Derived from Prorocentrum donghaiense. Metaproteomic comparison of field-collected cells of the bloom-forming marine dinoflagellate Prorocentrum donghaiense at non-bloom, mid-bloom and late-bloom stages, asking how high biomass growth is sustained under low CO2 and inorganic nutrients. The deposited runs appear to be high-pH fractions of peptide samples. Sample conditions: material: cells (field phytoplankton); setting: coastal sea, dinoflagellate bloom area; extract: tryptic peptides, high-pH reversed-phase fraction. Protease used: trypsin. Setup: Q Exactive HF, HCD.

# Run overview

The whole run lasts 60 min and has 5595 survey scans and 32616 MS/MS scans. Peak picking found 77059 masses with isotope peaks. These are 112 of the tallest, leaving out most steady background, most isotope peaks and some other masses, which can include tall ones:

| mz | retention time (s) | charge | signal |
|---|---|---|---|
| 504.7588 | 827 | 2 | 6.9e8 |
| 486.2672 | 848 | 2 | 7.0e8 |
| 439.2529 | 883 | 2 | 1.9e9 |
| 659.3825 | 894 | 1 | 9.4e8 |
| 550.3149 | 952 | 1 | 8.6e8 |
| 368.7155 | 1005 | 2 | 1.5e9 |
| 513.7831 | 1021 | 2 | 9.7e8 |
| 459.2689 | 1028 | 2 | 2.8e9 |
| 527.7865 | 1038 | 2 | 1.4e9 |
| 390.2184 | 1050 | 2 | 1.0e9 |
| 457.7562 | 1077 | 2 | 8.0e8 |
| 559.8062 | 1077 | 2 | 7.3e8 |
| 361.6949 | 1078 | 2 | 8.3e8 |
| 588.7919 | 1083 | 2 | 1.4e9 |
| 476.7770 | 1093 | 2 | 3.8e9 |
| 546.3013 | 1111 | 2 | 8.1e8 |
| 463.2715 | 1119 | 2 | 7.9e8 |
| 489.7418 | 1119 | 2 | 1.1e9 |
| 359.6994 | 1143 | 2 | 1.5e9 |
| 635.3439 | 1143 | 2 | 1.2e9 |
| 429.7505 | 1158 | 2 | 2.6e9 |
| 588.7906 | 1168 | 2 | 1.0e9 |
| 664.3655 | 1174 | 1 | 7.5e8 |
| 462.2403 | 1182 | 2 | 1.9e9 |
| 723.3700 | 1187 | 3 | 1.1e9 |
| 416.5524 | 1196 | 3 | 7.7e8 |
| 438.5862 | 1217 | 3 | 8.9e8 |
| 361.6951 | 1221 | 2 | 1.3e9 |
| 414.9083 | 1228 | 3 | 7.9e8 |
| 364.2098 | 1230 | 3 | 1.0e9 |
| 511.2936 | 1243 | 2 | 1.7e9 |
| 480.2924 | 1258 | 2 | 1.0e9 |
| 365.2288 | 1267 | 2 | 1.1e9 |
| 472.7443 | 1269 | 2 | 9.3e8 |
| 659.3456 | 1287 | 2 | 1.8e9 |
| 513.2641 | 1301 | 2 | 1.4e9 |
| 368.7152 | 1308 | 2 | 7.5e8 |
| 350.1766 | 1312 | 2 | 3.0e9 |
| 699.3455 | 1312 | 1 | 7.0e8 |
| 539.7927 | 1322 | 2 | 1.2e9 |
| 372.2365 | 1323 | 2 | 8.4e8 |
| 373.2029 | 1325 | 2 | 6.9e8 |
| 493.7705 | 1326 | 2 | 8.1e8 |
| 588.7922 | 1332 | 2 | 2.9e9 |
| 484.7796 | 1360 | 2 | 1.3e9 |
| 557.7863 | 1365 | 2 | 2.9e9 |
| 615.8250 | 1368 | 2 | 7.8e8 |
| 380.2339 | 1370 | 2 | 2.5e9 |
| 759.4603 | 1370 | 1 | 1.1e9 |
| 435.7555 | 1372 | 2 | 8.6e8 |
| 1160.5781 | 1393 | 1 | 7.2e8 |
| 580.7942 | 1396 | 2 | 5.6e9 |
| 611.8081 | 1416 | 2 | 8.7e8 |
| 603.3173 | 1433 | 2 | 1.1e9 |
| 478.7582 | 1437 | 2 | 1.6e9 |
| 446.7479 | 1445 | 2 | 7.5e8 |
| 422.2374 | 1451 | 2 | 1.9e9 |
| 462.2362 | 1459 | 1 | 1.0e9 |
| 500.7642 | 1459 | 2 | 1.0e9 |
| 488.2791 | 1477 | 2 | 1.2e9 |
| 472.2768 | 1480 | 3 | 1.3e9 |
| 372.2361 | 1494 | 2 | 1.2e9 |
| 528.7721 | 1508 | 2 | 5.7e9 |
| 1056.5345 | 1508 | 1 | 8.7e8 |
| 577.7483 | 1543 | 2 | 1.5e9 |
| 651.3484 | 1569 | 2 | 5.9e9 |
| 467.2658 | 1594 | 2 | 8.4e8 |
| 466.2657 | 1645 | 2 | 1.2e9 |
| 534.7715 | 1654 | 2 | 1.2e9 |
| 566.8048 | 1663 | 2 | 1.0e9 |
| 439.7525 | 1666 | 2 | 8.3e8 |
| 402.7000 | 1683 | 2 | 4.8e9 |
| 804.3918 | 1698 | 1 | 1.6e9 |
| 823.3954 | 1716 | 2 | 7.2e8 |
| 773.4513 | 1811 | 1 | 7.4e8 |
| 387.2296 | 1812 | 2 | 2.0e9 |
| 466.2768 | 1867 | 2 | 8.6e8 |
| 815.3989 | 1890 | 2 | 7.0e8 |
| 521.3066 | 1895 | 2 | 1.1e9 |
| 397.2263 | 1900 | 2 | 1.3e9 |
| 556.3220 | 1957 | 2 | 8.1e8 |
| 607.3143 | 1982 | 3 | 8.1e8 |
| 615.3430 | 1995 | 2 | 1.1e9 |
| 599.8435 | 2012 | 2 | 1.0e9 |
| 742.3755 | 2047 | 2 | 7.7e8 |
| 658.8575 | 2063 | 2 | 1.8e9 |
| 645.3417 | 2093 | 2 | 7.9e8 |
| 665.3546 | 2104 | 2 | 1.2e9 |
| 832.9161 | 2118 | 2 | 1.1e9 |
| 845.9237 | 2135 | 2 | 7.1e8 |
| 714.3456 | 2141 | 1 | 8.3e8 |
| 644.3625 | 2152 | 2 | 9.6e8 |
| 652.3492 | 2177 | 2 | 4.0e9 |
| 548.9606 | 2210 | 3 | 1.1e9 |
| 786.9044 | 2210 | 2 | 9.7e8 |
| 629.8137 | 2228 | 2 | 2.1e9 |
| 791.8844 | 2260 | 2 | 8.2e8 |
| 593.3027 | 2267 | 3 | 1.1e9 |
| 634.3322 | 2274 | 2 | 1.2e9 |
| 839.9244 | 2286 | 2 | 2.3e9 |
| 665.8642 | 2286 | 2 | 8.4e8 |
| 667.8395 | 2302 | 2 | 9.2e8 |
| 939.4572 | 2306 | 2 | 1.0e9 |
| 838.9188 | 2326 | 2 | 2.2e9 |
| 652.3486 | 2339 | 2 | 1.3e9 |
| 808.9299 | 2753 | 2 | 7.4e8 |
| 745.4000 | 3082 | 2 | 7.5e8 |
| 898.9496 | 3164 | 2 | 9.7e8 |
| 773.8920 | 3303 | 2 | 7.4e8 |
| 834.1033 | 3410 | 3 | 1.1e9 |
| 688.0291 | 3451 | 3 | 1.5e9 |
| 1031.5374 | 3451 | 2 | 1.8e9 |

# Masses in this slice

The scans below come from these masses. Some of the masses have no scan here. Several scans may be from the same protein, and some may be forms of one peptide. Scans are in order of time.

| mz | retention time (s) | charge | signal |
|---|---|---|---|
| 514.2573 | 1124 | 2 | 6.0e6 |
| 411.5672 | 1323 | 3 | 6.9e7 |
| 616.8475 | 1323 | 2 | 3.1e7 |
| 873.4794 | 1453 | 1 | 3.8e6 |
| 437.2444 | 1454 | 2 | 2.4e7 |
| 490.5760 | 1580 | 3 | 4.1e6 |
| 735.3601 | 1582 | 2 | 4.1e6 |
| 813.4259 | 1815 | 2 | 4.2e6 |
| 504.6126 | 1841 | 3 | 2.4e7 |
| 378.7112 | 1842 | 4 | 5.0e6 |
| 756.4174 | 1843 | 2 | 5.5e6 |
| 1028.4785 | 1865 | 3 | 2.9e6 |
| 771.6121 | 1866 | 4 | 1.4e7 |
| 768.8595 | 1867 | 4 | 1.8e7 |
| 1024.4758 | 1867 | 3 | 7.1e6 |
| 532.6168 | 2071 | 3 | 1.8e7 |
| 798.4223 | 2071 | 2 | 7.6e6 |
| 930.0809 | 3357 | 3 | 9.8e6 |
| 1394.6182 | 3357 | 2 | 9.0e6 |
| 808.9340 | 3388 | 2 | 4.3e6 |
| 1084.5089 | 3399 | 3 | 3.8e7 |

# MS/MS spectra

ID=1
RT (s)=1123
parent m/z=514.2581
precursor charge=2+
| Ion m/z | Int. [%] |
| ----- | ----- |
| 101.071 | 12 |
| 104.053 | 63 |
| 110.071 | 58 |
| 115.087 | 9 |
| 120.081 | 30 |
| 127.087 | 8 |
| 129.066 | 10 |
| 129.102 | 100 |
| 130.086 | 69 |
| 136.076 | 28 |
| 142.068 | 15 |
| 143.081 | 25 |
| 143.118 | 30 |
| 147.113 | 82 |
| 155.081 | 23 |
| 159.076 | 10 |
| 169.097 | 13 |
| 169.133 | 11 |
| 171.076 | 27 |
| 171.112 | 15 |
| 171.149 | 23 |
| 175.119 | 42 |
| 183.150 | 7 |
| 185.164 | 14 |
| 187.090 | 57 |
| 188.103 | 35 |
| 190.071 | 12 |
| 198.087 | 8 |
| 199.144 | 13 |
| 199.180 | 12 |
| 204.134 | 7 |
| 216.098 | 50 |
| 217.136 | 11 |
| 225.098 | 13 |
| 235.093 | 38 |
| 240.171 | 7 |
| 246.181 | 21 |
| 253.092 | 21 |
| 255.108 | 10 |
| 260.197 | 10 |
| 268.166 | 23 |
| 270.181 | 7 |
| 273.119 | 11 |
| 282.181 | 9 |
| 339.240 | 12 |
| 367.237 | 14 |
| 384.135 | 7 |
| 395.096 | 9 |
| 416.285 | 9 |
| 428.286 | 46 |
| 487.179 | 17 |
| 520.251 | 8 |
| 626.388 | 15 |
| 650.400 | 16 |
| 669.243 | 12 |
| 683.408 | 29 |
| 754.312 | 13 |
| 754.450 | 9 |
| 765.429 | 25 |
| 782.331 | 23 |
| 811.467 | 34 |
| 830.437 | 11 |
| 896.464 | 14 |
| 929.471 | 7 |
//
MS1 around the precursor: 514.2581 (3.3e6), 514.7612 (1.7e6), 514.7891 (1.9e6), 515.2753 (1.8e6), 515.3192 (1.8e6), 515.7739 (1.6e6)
Proposed peptide: MMDHPGIVK (firm)
Source protein: Protein kinase domain-containing protein (PCOR1329_LOCUS76844, A0ABN9XHV2, Prorocentrum cordatum)
Peak assignments: y1 at 147.113, y2 at 246.181, y4 at 416.285, y6 at 650.400, y7 at 765.429, y8 at 896.464, b6 at 669.243, b7 at 782.331, y1-H2O at 129.102, y1-NH3 at 130.086, a2 at 235.093, internal PGI at 268.166, internal GIV at 270.181, internal PGIV at 367.237, internal MDH at 384.135, immonium M at 104.053, immonium H at 110.071

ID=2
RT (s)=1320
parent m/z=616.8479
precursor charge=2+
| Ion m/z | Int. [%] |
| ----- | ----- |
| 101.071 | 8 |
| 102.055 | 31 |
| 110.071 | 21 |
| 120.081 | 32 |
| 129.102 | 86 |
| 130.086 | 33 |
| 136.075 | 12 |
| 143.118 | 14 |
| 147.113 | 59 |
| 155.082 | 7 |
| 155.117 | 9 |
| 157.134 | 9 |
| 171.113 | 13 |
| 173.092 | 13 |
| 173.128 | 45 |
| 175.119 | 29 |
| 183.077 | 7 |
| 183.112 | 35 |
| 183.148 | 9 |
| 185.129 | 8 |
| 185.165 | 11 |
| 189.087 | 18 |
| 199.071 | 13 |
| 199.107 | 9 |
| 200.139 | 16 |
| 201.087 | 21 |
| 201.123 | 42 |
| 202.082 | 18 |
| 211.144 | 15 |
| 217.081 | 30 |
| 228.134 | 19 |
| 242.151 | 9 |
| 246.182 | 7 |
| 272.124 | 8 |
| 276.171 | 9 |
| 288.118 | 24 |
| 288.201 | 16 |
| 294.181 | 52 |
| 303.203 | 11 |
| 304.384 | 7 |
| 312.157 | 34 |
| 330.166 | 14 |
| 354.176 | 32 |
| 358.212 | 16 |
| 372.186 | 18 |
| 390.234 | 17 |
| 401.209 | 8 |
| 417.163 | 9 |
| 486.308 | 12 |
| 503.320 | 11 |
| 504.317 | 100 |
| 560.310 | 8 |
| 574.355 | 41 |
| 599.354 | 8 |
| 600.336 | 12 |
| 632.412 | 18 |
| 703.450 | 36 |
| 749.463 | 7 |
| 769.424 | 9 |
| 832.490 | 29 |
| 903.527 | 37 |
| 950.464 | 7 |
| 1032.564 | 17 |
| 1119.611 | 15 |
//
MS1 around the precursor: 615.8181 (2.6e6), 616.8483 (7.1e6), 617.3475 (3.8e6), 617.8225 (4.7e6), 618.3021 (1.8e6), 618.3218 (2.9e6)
Proposed peptide: LSEAEAKPIFK (firm)
Source protein: Protein kinase domain-containing protein (PCOR1329_LOCUS59498, A0ABN9VMV3, Prorocentrum cordatum)
Peak assignments: y1 at 147.113, y2 at 294.181, y4 at 504.317, y5 at 632.412, y6 at 703.450, y7 at 832.490, y8 at 903.527, y9 at 1032.564, y10 at 1119.611, y10++ at 560.310, b2 at 201.123, b3 at 330.166, y1-H2O at 129.102, y1-NH3 at 130.086, y2-H2O at 276.171, y3-NH3 at 390.234, y4-H2O at 486.308, b2-H2O at 183.112, b3-H2O at 312.157, a2 at 173.128, internal EA-CO at 173.092, internal EA-H2O at 183.077, internal PI-CO at 183.148, internal SE-CO at 189.087, internal SE-H2O at 199.071, internal AK at 200.139, internal EA at 201.087, internal PI at 211.144, internal SE at 217.081, internal AEA at 272.124, internal SEA at 288.118, internal PIF at 358.212, internal SEAE at 417.163, immonium E at 102.055, immonium F at 120.081

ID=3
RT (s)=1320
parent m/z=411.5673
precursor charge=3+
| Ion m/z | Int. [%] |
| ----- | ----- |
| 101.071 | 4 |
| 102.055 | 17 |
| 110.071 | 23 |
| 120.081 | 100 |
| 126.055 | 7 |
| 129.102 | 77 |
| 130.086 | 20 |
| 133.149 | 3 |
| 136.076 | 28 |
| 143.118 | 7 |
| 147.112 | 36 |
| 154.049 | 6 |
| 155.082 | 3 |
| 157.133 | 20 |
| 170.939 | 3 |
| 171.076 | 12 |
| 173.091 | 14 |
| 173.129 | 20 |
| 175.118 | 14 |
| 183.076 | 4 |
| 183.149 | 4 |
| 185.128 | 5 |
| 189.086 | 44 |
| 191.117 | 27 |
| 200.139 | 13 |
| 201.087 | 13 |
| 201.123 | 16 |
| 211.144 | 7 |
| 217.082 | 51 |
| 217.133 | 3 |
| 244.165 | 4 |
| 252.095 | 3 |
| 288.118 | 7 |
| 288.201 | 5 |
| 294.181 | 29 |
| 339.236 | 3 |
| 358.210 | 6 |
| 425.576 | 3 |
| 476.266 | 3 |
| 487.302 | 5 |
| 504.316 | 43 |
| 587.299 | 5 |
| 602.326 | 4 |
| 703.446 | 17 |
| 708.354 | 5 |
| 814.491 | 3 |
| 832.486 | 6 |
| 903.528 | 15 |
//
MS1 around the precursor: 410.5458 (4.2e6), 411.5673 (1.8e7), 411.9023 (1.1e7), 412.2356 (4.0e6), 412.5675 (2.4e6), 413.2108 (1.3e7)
The same neutral mass as scan 2, at another charge and at about the same time. Recurring here: scan 2's b2, y1, y2, y4, y6, y7 and y8.
Proposed peptide: LSEAEAKPIFK (firm)
Source protein: Protein kinase domain-containing protein (PCOR1329_LOCUS59498, A0ABN9VMV3, Prorocentrum cordatum)
Peak assignments: y1 at 147.112, y2 at 294.181, y4 at 504.316, y6 at 703.446, y7 at 832.486, y8 at 903.528, b2 at 201.123, y1-H2O at 129.102, y1-NH3 at 130.086, a2 at 173.129, internal SEA at 288.118, internal KPI at 339.236, internal PIF at 358.210, immonium E at 102.055, immonium F at 120.081

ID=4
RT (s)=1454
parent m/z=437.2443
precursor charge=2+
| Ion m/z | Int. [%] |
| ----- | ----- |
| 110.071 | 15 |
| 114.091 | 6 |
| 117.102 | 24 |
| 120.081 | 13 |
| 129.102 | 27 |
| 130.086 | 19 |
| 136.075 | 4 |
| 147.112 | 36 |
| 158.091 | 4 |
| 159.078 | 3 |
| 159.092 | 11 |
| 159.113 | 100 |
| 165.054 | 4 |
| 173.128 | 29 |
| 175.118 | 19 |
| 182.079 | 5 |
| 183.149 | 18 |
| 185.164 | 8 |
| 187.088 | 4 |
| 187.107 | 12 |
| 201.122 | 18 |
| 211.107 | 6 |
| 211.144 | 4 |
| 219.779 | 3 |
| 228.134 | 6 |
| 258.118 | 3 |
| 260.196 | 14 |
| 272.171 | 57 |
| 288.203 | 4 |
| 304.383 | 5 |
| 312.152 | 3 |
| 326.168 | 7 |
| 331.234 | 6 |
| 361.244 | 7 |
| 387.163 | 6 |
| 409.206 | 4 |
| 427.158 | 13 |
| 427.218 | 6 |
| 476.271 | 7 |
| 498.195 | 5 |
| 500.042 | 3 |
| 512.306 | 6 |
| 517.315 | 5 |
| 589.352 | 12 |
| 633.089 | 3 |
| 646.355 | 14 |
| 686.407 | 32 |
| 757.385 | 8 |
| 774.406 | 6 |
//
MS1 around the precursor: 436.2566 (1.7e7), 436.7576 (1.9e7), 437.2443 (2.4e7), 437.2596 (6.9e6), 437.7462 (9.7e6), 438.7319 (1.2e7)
Proposed peptide: VQEWAIK (good)
Source protein: Uncharacterized protein (PCOR1329_LOCUS3158, A0ABN9PMM6, Prorocentrum cordatum)
Peak assignments: y1 at 147.112, y2 at 260.196, y3 at 331.234, y4 at 517.315, y5 at 646.355, y6 at 774.406, b2 at 228.134, y1-H2O at 129.102, y1-NH3 at 130.086, y6-NH3 at 757.385, b2-NH3 at 211.107, internal EWA at 387.163, immonium W at 159.092

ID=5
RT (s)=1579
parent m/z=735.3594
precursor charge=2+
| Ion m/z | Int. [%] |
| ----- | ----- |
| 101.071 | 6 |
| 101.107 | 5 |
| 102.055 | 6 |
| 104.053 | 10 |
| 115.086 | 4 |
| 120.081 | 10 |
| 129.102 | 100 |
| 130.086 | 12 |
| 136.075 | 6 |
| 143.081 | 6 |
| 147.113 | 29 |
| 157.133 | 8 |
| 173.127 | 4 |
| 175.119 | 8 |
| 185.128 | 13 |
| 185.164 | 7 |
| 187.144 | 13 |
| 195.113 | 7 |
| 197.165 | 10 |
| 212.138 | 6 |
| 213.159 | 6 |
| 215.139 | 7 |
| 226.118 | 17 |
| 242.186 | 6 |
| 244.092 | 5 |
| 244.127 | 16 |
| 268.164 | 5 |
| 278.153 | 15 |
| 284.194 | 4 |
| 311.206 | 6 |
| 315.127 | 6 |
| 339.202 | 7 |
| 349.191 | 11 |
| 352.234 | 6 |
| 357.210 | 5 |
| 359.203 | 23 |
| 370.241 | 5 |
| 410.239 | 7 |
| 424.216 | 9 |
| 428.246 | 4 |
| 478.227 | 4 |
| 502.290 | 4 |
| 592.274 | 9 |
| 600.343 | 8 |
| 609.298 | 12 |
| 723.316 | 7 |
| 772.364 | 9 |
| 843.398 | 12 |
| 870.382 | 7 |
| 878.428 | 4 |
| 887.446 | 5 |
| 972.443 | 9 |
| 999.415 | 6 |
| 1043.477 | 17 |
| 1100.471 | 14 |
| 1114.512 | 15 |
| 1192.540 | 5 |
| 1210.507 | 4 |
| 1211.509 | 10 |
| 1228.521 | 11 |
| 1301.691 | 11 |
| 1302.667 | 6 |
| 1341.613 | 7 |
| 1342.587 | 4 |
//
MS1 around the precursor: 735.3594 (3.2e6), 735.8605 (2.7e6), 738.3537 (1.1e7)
Proposed peptide: KIQTEFMNEAMK (firm)
Source protein: HMG box domain-containing protein (PCOR1329_LOCUS72535, A0ABN9X1D3, Prorocentrum cordatum)
Peak assignments: y1 at 147.113, y2 at 278.153, y3 at 349.191, y4 at 478.227, y5 at 592.274, y6 at 723.316, y7 at 870.382, y8 at 999.415, y9 at 1100.471, y10 at 1228.521, y11 at 1341.613, b2 at 242.186, b3 at 370.241, b5 at 600.343, b7 at 878.428, y1-H2O at 129.102, y1-NH3 at 130.086, y10-H2O at 1210.507, y10-NH3 at 1211.509, b3-H2O at 352.234, a1 at 101.107, internal NEA at 315.127, immonium Q at 101.071, immonium E at 102.055, immonium M at 104.053, immonium F at 120.081
Likely also present: AATLAAEAYGQGGYK (2+, m/z 735.86): b2 at 143.081, b3 at 244.127, b4 at 357.210, y4 at 424.216, b5 at 428.246, y6 at 609.298, y7 at 772.364, y8 at 843.398, y9 at 972.443, y10 at 1043.477, y11 at 1114.512

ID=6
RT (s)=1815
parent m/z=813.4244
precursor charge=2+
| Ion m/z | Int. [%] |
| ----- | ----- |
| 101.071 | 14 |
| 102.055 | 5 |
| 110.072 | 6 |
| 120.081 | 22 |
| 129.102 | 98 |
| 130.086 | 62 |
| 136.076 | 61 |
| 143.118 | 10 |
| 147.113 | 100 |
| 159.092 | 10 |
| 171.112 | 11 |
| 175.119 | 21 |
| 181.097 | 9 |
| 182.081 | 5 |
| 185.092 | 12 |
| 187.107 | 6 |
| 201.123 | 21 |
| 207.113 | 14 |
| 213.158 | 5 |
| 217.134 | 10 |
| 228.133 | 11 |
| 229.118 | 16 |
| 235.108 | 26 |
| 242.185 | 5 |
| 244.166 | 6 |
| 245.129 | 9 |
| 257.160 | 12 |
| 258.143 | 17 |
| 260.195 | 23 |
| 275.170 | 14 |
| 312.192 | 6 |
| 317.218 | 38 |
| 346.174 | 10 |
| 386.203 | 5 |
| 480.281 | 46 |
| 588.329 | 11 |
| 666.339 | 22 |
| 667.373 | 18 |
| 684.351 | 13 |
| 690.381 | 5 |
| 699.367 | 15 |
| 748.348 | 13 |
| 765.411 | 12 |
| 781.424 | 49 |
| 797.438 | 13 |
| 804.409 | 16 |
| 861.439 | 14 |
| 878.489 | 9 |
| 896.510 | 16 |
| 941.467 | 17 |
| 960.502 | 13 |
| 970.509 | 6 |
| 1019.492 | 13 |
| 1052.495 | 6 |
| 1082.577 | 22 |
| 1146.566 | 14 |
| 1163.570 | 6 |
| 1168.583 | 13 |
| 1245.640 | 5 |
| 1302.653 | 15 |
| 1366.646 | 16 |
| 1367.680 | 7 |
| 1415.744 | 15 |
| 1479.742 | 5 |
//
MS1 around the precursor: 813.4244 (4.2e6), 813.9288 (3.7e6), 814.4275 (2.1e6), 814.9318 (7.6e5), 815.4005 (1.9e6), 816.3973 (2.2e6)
Proposed peptide: LDSE[Methyl]M[Oxidation]K[Methyl]IVGEYGLK (good)
Source protein: Small ribosomal subunit protein uS4 N-terminal domain-containing protein (PCOR1329_LOCUS82982, A0ABN9Y6P8, Prorocentrum cordatum)
Peak assignments: y1 at 147.113, y2 at 260.195, y3 at 317.218, y4 at 480.281, y6 at 666.339, y7 at 765.411, y8 at 878.489, y12++ at 699.367, b2 at 229.118, b6 at 748.348, b7 at 861.439, b8 at 960.502, b10 at 1146.566, b12 at 1366.646, b13 at 1479.742, y1-H2O at 129.102, y1-NH3 at 130.086, y2-H2O at 242.185, y12-CH4SO++ at 667.373, b6-CH4SO at 684.351, b7-CH4SO at 797.438, b8-CH4SO at 896.510, b12-CH4SO at 1302.653, b13-CH4SO at 1415.744, a2 at 201.123, p-CH4SO++ at 781.424, p-H2O++ at 804.409, internal GL-CO at 143.118, internal GL at 171.112, internal IV at 213.158, immonium E at 102.055, immonium Y at 136.076

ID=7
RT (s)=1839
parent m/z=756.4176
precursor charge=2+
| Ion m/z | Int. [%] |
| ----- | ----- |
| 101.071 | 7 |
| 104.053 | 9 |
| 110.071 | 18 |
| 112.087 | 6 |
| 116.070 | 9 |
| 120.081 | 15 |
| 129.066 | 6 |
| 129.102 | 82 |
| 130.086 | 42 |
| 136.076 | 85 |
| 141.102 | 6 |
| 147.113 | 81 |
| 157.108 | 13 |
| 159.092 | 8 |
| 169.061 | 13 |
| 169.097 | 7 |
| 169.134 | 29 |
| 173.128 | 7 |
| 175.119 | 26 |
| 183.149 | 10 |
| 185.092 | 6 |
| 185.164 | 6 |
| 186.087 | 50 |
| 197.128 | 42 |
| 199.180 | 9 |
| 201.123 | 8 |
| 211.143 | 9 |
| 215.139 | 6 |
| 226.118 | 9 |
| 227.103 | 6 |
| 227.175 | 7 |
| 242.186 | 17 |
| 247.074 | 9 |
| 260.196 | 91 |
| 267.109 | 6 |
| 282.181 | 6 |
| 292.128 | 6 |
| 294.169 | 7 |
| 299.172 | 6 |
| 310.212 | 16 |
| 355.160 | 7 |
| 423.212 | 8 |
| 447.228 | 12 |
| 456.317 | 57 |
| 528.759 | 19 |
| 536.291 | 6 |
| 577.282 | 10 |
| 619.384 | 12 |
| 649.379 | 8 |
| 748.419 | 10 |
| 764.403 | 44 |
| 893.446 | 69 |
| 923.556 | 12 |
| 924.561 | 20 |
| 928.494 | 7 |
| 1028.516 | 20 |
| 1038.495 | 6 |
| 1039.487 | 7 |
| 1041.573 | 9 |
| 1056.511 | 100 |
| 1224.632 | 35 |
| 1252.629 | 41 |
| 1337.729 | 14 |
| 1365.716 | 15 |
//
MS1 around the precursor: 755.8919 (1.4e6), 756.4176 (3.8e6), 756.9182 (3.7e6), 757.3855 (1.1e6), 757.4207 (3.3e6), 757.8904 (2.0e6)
Proposed peptide: RHELLDEYPVLK (firm)
Source protein: Uncharacterized protein (PCOR1329_LOCUS9719, A0ABN9QET7, Prorocentrum cordatum)
Peak assignments: y1 at 147.113, y2 at 260.196, y4 at 456.317, y5 at 619.384, y6 at 748.419, b2 at 294.169, b3 at 423.212, b4 at 536.291, b5 at 649.379, b6 at 764.403, b7 at 893.446, b7++ at 447.228, b8 at 1056.511, b8++ at 528.759, b9++ at 577.282, b10 at 1252.629, b11 at 1365.716, y1-H2O at 129.102, y1-NH3 at 130.086, y2-H2O at 242.186, b8-H2O at 1038.495, b8-NH3 at 1039.487, a8 at 1028.516, a10 at 1224.632, internal PV-CO at 169.134, internal PV at 197.128, internal LL-CO at 199.180, internal LL at 227.175, internal HE at 267.109, internal PVL at 310.212, immonium H at 110.071, immonium R-NH3 at 112.087, immonium Y at 136.076

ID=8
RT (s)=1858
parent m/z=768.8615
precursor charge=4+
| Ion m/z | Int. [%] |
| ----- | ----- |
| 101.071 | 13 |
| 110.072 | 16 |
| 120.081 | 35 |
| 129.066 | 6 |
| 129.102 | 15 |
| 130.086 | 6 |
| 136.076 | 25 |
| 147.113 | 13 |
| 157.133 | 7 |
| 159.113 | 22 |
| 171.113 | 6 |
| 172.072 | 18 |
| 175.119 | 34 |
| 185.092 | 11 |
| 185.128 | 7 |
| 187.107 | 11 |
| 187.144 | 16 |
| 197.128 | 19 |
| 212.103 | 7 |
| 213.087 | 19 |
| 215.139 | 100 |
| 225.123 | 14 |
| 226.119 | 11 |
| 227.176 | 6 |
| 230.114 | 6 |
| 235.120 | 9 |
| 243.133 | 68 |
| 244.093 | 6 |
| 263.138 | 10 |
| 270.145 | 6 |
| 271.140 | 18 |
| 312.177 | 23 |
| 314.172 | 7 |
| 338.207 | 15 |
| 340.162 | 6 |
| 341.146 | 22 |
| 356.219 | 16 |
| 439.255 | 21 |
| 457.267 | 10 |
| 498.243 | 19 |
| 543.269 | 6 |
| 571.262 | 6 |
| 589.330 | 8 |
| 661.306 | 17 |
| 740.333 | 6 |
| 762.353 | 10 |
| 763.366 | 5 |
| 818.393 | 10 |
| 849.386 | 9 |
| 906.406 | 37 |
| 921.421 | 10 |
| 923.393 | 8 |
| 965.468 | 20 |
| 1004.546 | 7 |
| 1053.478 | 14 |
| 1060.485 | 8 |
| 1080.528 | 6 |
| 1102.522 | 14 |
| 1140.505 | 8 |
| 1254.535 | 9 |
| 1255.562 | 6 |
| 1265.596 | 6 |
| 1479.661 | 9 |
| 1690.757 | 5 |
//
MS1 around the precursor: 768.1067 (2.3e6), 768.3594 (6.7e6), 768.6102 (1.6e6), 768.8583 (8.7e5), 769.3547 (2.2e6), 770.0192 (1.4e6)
Proposed peptide: ELLTPDQYNAPHPNPQNSFGSTYGEHR isolated at M+3 (good)
Source protein: PseI/NeuA/B-like domain-containing protein (PCOR1329_LOCUS10072, A0ABN9Q9U8, Prorocentrum cordatum)
Peak assignments: y1 at 175.119, y2 at 312.177, y4 at 498.243, y5 at 661.306, y6 at 762.353, y7 at 849.386, y8 at 906.406, y9 at 1053.478, y10 at 1140.505, y13 at 1479.661, y13++ at 740.333, y15 at 1690.757, b2 at 243.133, b3 at 356.219, b4 at 457.267, b2-H2O at 225.123, b3-H2O at 338.207, b4-H2O at 439.255, a2 at 215.139, internal PD-CO at 185.092, internal PN at 212.103, internal PD at 213.087, internal PQ at 226.119, internal LL at 227.176, internal PH at 235.120, internal DQ at 244.093, internal NPQ at 340.162, internal PDQ at 341.146, internal PHPNP at 543.269, immonium Q at 101.071, immonium H at 110.072, immonium F at 120.081, immonium Y at 136.076

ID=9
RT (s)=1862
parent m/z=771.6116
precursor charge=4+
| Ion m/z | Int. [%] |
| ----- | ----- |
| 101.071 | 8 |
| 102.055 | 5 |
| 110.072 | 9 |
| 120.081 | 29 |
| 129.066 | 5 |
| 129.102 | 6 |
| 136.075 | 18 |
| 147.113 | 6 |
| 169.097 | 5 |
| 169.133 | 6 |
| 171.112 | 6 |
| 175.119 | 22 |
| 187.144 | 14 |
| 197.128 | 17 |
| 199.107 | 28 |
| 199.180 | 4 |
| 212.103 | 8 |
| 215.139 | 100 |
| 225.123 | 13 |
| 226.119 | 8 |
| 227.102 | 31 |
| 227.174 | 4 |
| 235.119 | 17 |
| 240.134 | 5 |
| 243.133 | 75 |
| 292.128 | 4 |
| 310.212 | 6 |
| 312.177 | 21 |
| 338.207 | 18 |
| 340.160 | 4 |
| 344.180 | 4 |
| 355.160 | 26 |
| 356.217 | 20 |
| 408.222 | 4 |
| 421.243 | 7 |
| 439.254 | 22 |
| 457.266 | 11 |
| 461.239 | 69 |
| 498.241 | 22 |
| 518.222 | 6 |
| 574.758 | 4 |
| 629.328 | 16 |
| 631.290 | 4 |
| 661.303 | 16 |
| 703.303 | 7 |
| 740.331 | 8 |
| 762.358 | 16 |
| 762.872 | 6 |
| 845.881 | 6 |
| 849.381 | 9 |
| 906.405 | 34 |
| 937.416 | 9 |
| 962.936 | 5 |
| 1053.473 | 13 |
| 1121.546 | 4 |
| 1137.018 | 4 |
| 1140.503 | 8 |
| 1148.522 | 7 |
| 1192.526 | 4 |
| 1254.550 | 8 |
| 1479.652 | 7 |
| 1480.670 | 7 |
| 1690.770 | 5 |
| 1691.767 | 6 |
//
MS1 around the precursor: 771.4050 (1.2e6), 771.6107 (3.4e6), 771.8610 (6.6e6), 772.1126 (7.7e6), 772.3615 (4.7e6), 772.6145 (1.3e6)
Proposed peptide: ELLTPEQYNAPHPNPQNSFGSTYGEHR (firm)
Source protein: a variant or close relative of PseI/NeuA/B-like domain-containing protein (PCOR1329_LOCUS10072, A0ABN9Q9U8, Prorocentrum cordatum)
Peak assignments: y1 at 175.119, y2 at 312.177, y4 at 498.241, y5 at 661.303, y6 at 762.358, y7 at 849.381, y8 at 906.405, y9 at 1053.473, y10 at 1140.503, y11 at 1254.550, y13 at 1479.652, y13++ at 740.331, y15++ at 845.881, y17++ at 962.936, y20++ at 1137.018, b2 at 243.133, b3 at 356.217, b4 at 457.266, y21-NH3++ at 1192.526, b2-H2O at 225.123, b3-H2O at 338.207, b4-H2O at 439.254, a1 at 102.055, a2 at 215.139, internal AP at 169.097, internal TP-CO at 171.112, internal TP at 199.107, internal LL-CO at 199.180, internal PN at 212.103, internal PQ at 226.119, internal PE at 227.102, internal LL at 227.174, internal PH at 235.119, internal QY at 292.128, internal NPQ at 340.160, internal PEQ at 355.160, internal PEQY at 518.222, internal PEQYNA at 703.303, immonium Q at 101.071, immonium H at 110.072, immonium F at 120.081, immonium Y at 136.075

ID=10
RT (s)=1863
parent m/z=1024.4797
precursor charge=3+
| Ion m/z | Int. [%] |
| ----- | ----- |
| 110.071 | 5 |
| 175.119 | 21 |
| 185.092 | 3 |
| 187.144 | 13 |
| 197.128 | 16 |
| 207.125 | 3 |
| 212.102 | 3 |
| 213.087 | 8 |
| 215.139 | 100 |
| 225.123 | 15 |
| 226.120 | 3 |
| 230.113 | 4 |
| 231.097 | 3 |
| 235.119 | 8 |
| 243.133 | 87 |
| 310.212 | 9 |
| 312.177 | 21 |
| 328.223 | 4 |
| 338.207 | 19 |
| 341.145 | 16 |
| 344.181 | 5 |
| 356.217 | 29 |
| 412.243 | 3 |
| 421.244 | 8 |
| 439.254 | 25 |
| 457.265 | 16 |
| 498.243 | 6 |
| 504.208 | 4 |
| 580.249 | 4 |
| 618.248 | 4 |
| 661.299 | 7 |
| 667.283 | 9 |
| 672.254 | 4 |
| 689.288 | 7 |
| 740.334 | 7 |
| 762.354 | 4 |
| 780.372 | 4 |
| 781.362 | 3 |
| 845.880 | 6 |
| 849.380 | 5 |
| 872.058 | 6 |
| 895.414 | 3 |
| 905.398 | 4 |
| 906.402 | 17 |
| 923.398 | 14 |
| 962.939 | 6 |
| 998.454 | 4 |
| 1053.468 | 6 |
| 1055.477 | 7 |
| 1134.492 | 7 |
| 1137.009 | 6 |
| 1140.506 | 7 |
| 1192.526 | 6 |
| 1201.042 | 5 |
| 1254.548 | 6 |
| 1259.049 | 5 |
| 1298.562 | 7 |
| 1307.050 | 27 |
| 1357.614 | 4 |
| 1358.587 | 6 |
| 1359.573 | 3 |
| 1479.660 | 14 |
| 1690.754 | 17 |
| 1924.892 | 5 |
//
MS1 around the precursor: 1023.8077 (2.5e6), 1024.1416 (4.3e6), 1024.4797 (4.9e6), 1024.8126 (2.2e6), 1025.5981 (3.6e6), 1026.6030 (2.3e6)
Proposed peptide: ELLTPDQYNAPHPNPQNSFGSTYGEHR isolated at M+2 (firm)
Source protein: PseI/NeuA/B-like domain-containing protein (PCOR1329_LOCUS10072, A0ABN9Q9U8, Prorocentrum cordatum)
Peak assignments: y1 at 175.119, y2 at 312.177, y4 at 498.243, y5 at 661.299, y6 at 762.354, y7 at 849.380, y8 at 906.402, y9 at 1053.468, y10 at 1140.506, y11 at 1254.548, y13 at 1479.660, y13++ at 740.334, y15 at 1690.754, y15++ at 845.880, y17++ at 962.939, y18++ at 998.454, y19++ at 1055.477, y20++ at 1137.009, y21++ at 1201.042, y24++ at 1357.614, b2 at 243.133, b3 at 356.217, b4 at 457.265, y16-H2O++ at 905.398, y21-NH3++ at 1192.526, y23-NH3++ at 1298.562, b2-H2O at 225.123, b3-H2O at 338.207, b4-H2O at 439.254, b7-NH3 at 780.372, a2 at 215.139, a3 at 328.223, internal PD-CO at 185.092, internal PH-CO at 207.125, internal PN at 212.102, internal PD at 213.087, internal PQ at 226.120, internal PH at 235.119, internal PDQ at 341.145, internal PDQY at 504.208, internal PDQYN at 618.248, internal PDQYNA at 689.288, immonium H at 110.071

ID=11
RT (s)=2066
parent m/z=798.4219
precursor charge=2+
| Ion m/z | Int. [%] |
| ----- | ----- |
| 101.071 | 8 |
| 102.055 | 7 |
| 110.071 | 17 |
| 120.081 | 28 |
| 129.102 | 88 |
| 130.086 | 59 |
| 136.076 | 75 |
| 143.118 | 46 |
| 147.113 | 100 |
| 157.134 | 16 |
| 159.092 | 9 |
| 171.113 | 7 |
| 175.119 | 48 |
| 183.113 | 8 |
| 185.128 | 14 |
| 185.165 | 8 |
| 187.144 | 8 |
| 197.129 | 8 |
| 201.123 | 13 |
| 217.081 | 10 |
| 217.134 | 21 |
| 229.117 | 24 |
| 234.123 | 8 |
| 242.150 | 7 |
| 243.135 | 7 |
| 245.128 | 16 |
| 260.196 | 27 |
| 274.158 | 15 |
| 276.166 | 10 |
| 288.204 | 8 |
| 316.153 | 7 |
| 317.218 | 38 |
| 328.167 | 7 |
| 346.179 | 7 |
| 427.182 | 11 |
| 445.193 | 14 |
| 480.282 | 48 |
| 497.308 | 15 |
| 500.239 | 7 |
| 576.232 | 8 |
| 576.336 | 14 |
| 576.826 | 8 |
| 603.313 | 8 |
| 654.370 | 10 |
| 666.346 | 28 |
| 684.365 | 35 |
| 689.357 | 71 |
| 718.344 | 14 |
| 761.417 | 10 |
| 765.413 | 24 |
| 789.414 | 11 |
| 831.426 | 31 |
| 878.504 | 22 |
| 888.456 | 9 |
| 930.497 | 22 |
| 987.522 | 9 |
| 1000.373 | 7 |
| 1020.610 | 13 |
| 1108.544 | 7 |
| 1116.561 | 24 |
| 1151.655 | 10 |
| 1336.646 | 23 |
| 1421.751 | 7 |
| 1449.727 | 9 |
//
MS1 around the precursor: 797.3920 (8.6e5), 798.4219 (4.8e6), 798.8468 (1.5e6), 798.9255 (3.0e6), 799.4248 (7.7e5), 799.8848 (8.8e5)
Compared with scan 6, this peptide measures about 30.00 Da lighter. The peaks in common include scan 6's b2, y1, y2, y3, y4, y6, y7 and y8. Shifted by that mass: that scan's b6 to 718.344, b7 to 831.426, b8 to 930.497, b10 to 1116.561, b12 to 1336.646.
Proposed peptide: LDSEMK[Methyl]IVGEYGLK (good)
Source protein: Small ribosomal subunit protein uS4 N-terminal domain-containing protein (PCOR1329_LOCUS82982, A0ABN9Y6P8, Prorocentrum cordatum)
Peak assignments: y1 at 147.113, y2 at 260.196, y3 at 317.218, y4 at 480.282, y6 at 666.346, y7 at 765.413, y8 at 878.504, y9 at 1020.610, y10 at 1151.655, y12++ at 684.365, b2 at 229.117, b3 at 316.153, b4 at 445.193, b5 at 576.232, b6 at 718.344, b7 at 831.426, b8 at 930.497, b9 at 987.522, b10 at 1116.561, b12 at 1336.646, b13 at 1449.727, y1-H2O at 129.102, y1-NH3 at 130.086, b4-H2O at 427.182, a2 at 201.123, p-H2O++ at 789.414, internal GL-CO at 143.118, internal GL at 171.113, internal SE at 217.081, internal MK[Methyl] at 274.158, immonium E at 102.055, immonium Y at 136.076

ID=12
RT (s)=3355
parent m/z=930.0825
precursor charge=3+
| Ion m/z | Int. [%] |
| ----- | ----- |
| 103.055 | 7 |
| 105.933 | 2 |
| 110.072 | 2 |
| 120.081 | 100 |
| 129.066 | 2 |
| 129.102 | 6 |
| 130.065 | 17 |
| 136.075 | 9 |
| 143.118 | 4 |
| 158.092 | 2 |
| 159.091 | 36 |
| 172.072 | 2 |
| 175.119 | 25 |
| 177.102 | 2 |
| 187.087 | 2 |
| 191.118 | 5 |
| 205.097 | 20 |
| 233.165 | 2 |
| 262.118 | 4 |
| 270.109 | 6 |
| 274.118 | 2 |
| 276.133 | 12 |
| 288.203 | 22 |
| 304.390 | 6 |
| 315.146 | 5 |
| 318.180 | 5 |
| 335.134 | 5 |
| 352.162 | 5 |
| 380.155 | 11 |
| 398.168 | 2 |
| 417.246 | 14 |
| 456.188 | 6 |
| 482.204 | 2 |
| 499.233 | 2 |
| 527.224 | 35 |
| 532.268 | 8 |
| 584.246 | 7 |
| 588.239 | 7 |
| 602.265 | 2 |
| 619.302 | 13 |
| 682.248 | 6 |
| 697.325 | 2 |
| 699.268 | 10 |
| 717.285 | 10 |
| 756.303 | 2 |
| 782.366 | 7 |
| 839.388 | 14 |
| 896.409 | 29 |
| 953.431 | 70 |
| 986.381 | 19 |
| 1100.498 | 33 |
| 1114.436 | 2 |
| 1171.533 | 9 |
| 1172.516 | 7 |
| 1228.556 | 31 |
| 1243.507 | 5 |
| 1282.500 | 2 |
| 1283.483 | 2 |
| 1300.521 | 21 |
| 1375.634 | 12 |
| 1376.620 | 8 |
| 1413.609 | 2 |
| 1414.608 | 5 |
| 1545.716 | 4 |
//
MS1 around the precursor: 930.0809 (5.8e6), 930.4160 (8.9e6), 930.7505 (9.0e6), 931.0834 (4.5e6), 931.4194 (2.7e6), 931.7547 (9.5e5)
Proposed peptide: EPGNFGDPGDWAGLFGAFGGGYSDEIR (firm)
Source protein: Uncharacterized protein (PCOR1329_LOCUS76329, A0ABN9XFN6, Prorocentrum cordatum)
Peak assignments: y1 at 175.119, y2 at 288.203, y3 at 417.246, y4 at 532.268, y5 at 619.302, y6 at 782.366, y7 at 839.388, y8 at 896.409, y9 at 953.431, y10 at 1100.498, y11 at 1171.533, y12 at 1228.556, y13 at 1375.634, y15 at 1545.716, b4 at 398.168, b7 at 717.285, b10 at 986.381, b12 at 1243.507, b13 at 1300.521, b14 at 1413.609, y1-NH3 at 158.092, b4-H2O at 380.155, b5-H2O at 527.224, b6-H2O at 584.246, b7-H2O at 699.268, b13-H2O at 1282.500, b13-NH3 at 1283.483, internal AG at 129.066, internal GN at 172.072, internal FG-CO at 177.102, internal FG at 205.097, internal NF at 262.118, internal GDP at 270.109, internal FGA at 276.133, internal WAG at 315.146, internal GLF at 318.180, internal GGGY at 335.134, internal PGDW at 456.188, internal PGNFGD at 588.239, immonium F at 120.081, immonium Y at 136.075, immonium W at 159.091

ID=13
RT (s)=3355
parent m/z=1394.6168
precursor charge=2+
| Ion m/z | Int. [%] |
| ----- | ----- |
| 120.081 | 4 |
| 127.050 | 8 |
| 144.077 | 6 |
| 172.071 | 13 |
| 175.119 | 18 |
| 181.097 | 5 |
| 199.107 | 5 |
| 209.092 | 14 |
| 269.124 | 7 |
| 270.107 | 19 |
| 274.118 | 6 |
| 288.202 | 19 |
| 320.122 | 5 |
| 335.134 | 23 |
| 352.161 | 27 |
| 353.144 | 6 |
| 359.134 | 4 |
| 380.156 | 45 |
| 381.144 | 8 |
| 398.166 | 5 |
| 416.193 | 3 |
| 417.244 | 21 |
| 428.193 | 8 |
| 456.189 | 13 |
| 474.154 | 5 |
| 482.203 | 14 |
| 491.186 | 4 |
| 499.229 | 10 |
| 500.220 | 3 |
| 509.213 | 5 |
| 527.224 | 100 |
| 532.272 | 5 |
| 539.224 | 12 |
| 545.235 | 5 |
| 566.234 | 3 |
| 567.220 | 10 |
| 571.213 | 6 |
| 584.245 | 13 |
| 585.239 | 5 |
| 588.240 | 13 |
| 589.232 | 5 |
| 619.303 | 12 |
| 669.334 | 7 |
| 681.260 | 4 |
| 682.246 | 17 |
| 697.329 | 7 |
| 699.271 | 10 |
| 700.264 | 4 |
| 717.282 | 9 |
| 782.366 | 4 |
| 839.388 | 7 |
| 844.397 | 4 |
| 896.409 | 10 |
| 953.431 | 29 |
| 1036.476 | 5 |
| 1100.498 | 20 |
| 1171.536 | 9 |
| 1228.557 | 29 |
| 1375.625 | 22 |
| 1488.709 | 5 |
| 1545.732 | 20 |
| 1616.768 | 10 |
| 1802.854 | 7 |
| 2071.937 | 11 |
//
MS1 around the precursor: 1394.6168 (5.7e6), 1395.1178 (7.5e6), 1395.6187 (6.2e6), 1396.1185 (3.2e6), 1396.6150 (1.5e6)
Same neutral mass as scan 12, in a different charge state and at about the same time. The peaks in common include that scan's y7, y8, y9, y10, y11, y12, y13 and y15.
Proposed peptide: EPGNFGDPGDWAGLFGAFGGGYSDEIR (firm)
Source protein: Uncharacterized protein (PCOR1329_LOCUS76329, A0ABN9XFN6, Prorocentrum cordatum)
Peak assignments: y1 at 175.119, y2 at 288.202, y3 at 417.244, y4 at 532.272, y5 at 619.303, y6 at 782.366, y7 at 839.388, y8 at 896.409, y9 at 953.431, y10 at 1100.498, y11 at 1171.536, y12 at 1228.557, y13 at 1375.625, y14 at 1488.709, y15 at 1545.732, y16 at 1616.768, y17 at 1802.854, y20 at 2071.937, y20++ at 1036.476, b4 at 398.166, b5 at 545.235, b7 at 717.282, b2-H2O at 209.092, b4-H2O at 380.156, b5-H2O at 527.224, b6-H2O at 584.245, b7-H2O at 699.271, a2 at 199.107, internal GN-CO at 144.077, internal GN at 172.071, internal PGN at 269.124, internal GDP at 270.107, internal FGD at 320.122, internal GGGY at 335.134, internal GDW at 359.134, internal PGNF at 416.193, internal PGDW at 456.189, internal PGNFGD at 588.240, immonium F at 120.081

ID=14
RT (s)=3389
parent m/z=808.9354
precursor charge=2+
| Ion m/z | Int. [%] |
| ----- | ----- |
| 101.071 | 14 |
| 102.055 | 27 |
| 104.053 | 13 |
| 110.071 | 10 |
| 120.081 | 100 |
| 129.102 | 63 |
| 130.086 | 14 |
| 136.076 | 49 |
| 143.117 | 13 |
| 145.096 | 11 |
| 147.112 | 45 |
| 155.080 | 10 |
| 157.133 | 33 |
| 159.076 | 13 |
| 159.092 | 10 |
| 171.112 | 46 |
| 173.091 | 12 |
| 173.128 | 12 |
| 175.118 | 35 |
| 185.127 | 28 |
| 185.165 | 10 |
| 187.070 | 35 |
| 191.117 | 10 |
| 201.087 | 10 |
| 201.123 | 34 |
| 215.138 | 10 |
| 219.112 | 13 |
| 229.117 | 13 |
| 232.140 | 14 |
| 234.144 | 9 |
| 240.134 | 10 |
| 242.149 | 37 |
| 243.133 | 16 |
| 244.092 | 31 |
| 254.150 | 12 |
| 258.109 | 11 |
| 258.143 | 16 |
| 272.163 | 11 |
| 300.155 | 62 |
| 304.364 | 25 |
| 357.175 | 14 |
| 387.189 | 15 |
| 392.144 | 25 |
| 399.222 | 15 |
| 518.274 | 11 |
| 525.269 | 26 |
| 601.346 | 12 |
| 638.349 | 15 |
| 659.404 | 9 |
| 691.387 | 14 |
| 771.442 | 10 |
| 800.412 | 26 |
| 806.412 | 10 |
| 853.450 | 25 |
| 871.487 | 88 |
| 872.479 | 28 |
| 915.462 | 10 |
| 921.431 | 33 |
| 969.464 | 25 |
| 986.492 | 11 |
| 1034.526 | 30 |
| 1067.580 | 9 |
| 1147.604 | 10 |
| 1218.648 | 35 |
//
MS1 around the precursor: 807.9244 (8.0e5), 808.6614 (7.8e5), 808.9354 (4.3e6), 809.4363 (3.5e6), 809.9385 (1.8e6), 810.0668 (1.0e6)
Proposed peptide: DALVALLDDFAVAQR (firm)
Source protein: Uncharacterized protein (PCOR1329_LOCUS60021, A0ABN9VS22, Prorocentrum cordatum)
Peak assignments: y1 at 175.118, y6 at 691.387, y7 at 806.412, y8 at 921.431, y9 at 1034.526, y10 at 1147.604, y11 at 1218.648, b2 at 187.070, b3 at 300.155, b4 at 399.222, a2 at 159.076, p-NH3++ at 800.412, internal AVA at 242.149, immonium Q at 101.071, immonium F at 120.081

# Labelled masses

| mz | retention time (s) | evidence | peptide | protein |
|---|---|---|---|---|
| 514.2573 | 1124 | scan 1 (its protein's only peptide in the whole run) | MMDHPGIVK | Protein kinase domain-containing protein (A0ABN9XHV2) (rests on one peptide) |
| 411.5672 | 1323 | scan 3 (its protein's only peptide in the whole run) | LSEAEAKPIFK | Protein kinase domain-containing protein (A0ABN9VMV3) (rests on one peptide) |
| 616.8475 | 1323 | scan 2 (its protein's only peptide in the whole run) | LSEAEAKPIFK | Protein kinase domain-containing protein (A0ABN9VMV3) (rests on one peptide) |
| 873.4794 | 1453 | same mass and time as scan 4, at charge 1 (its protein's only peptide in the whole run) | VQEWAIK | Uncharacterized protein (A0ABN9PMM6) (rests on one peptide) |
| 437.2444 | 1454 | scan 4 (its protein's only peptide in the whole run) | VQEWAIK | Uncharacterized protein (A0ABN9PMM6) (rests on one peptide) |
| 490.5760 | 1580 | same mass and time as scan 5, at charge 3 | KIQTEFMNEAMK | HMG box domain-containing protein (A0ABN9X1D3) |
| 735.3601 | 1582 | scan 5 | KIQTEFMNEAMK | HMG box domain-containing protein (A0ABN9X1D3) |
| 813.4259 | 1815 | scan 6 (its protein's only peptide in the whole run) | LDSE[Methyl]M[Oxidation]K[Methyl]IVGEYGLK | Small ribosomal subunit protein uS4 N-terminal domain-containing protein (A0ABN9Y6P8) (rests on one peptide) |
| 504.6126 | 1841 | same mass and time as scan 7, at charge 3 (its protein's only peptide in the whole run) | RHELLDEYPVLK | Uncharacterized protein (A0ABN9QET7) (rests on one peptide) |
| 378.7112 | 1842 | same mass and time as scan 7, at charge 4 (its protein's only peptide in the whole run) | RHELLDEYPVLK | Uncharacterized protein (A0ABN9QET7) (rests on one peptide) |
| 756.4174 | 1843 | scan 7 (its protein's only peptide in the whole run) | RHELLDEYPVLK | Uncharacterized protein (A0ABN9QET7) (rests on one peptide) |
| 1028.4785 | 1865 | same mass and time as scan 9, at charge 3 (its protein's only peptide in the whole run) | ELLTPEQYNAPHPNPQNSFGSTYGEHR | a variant or close relative of PseI/NeuA/B-like domain-containing protein (A0ABN9Q9U8) (rests on one peptide) |
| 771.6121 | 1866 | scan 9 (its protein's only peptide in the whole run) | ELLTPEQYNAPHPNPQNSFGSTYGEHR | a variant or close relative of PseI/NeuA/B-like domain-containing protein (A0ABN9Q9U8) (rests on one peptide) |
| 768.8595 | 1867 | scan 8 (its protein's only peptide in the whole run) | ELLTPDQYNAPHPNPQNSFGSTYGEHR isolated at M+3 | PseI/NeuA/B-like domain-containing protein (A0ABN9Q9U8) (rests on one peptide) |
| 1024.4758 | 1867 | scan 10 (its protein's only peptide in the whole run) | ELLTPDQYNAPHPNPQNSFGSTYGEHR isolated at M+2 | PseI/NeuA/B-like domain-containing protein (A0ABN9Q9U8) (rests on one peptide) |
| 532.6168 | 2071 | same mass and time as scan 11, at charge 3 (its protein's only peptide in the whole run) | LDSEMK[Methyl]IVGEYGLK | Small ribosomal subunit protein uS4 N-terminal domain-containing protein (A0ABN9Y6P8) (rests on one peptide) |
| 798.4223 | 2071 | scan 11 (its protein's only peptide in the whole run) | LDSEMK[Methyl]IVGEYGLK | Small ribosomal subunit protein uS4 N-terminal domain-containing protein (A0ABN9Y6P8) (rests on one peptide) |
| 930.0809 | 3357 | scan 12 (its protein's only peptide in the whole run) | EPGNFGDPGDWAGLFGAFGGGYSDEIR | Uncharacterized protein (A0ABN9XFN6) (rests on one peptide) |
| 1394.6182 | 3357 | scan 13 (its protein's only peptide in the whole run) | EPGNFGDPGDWAGLFGAFGGGYSDEIR | Uncharacterized protein (A0ABN9XFN6) (rests on one peptide) |
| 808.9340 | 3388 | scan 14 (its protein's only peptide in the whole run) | DALVALLDDFAVAQR | Uncharacterized protein (A0ABN9VS22) (rests on one peptide) |
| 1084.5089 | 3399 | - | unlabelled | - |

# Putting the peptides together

- Scans 8, 9 and 10: 2 peptides of PseI/NeuA/B-like domain-containing protein (PCOR1329_LOCUS10072, A0ABN9Q9U8, Prorocentrum cordatum) or of its close relatives.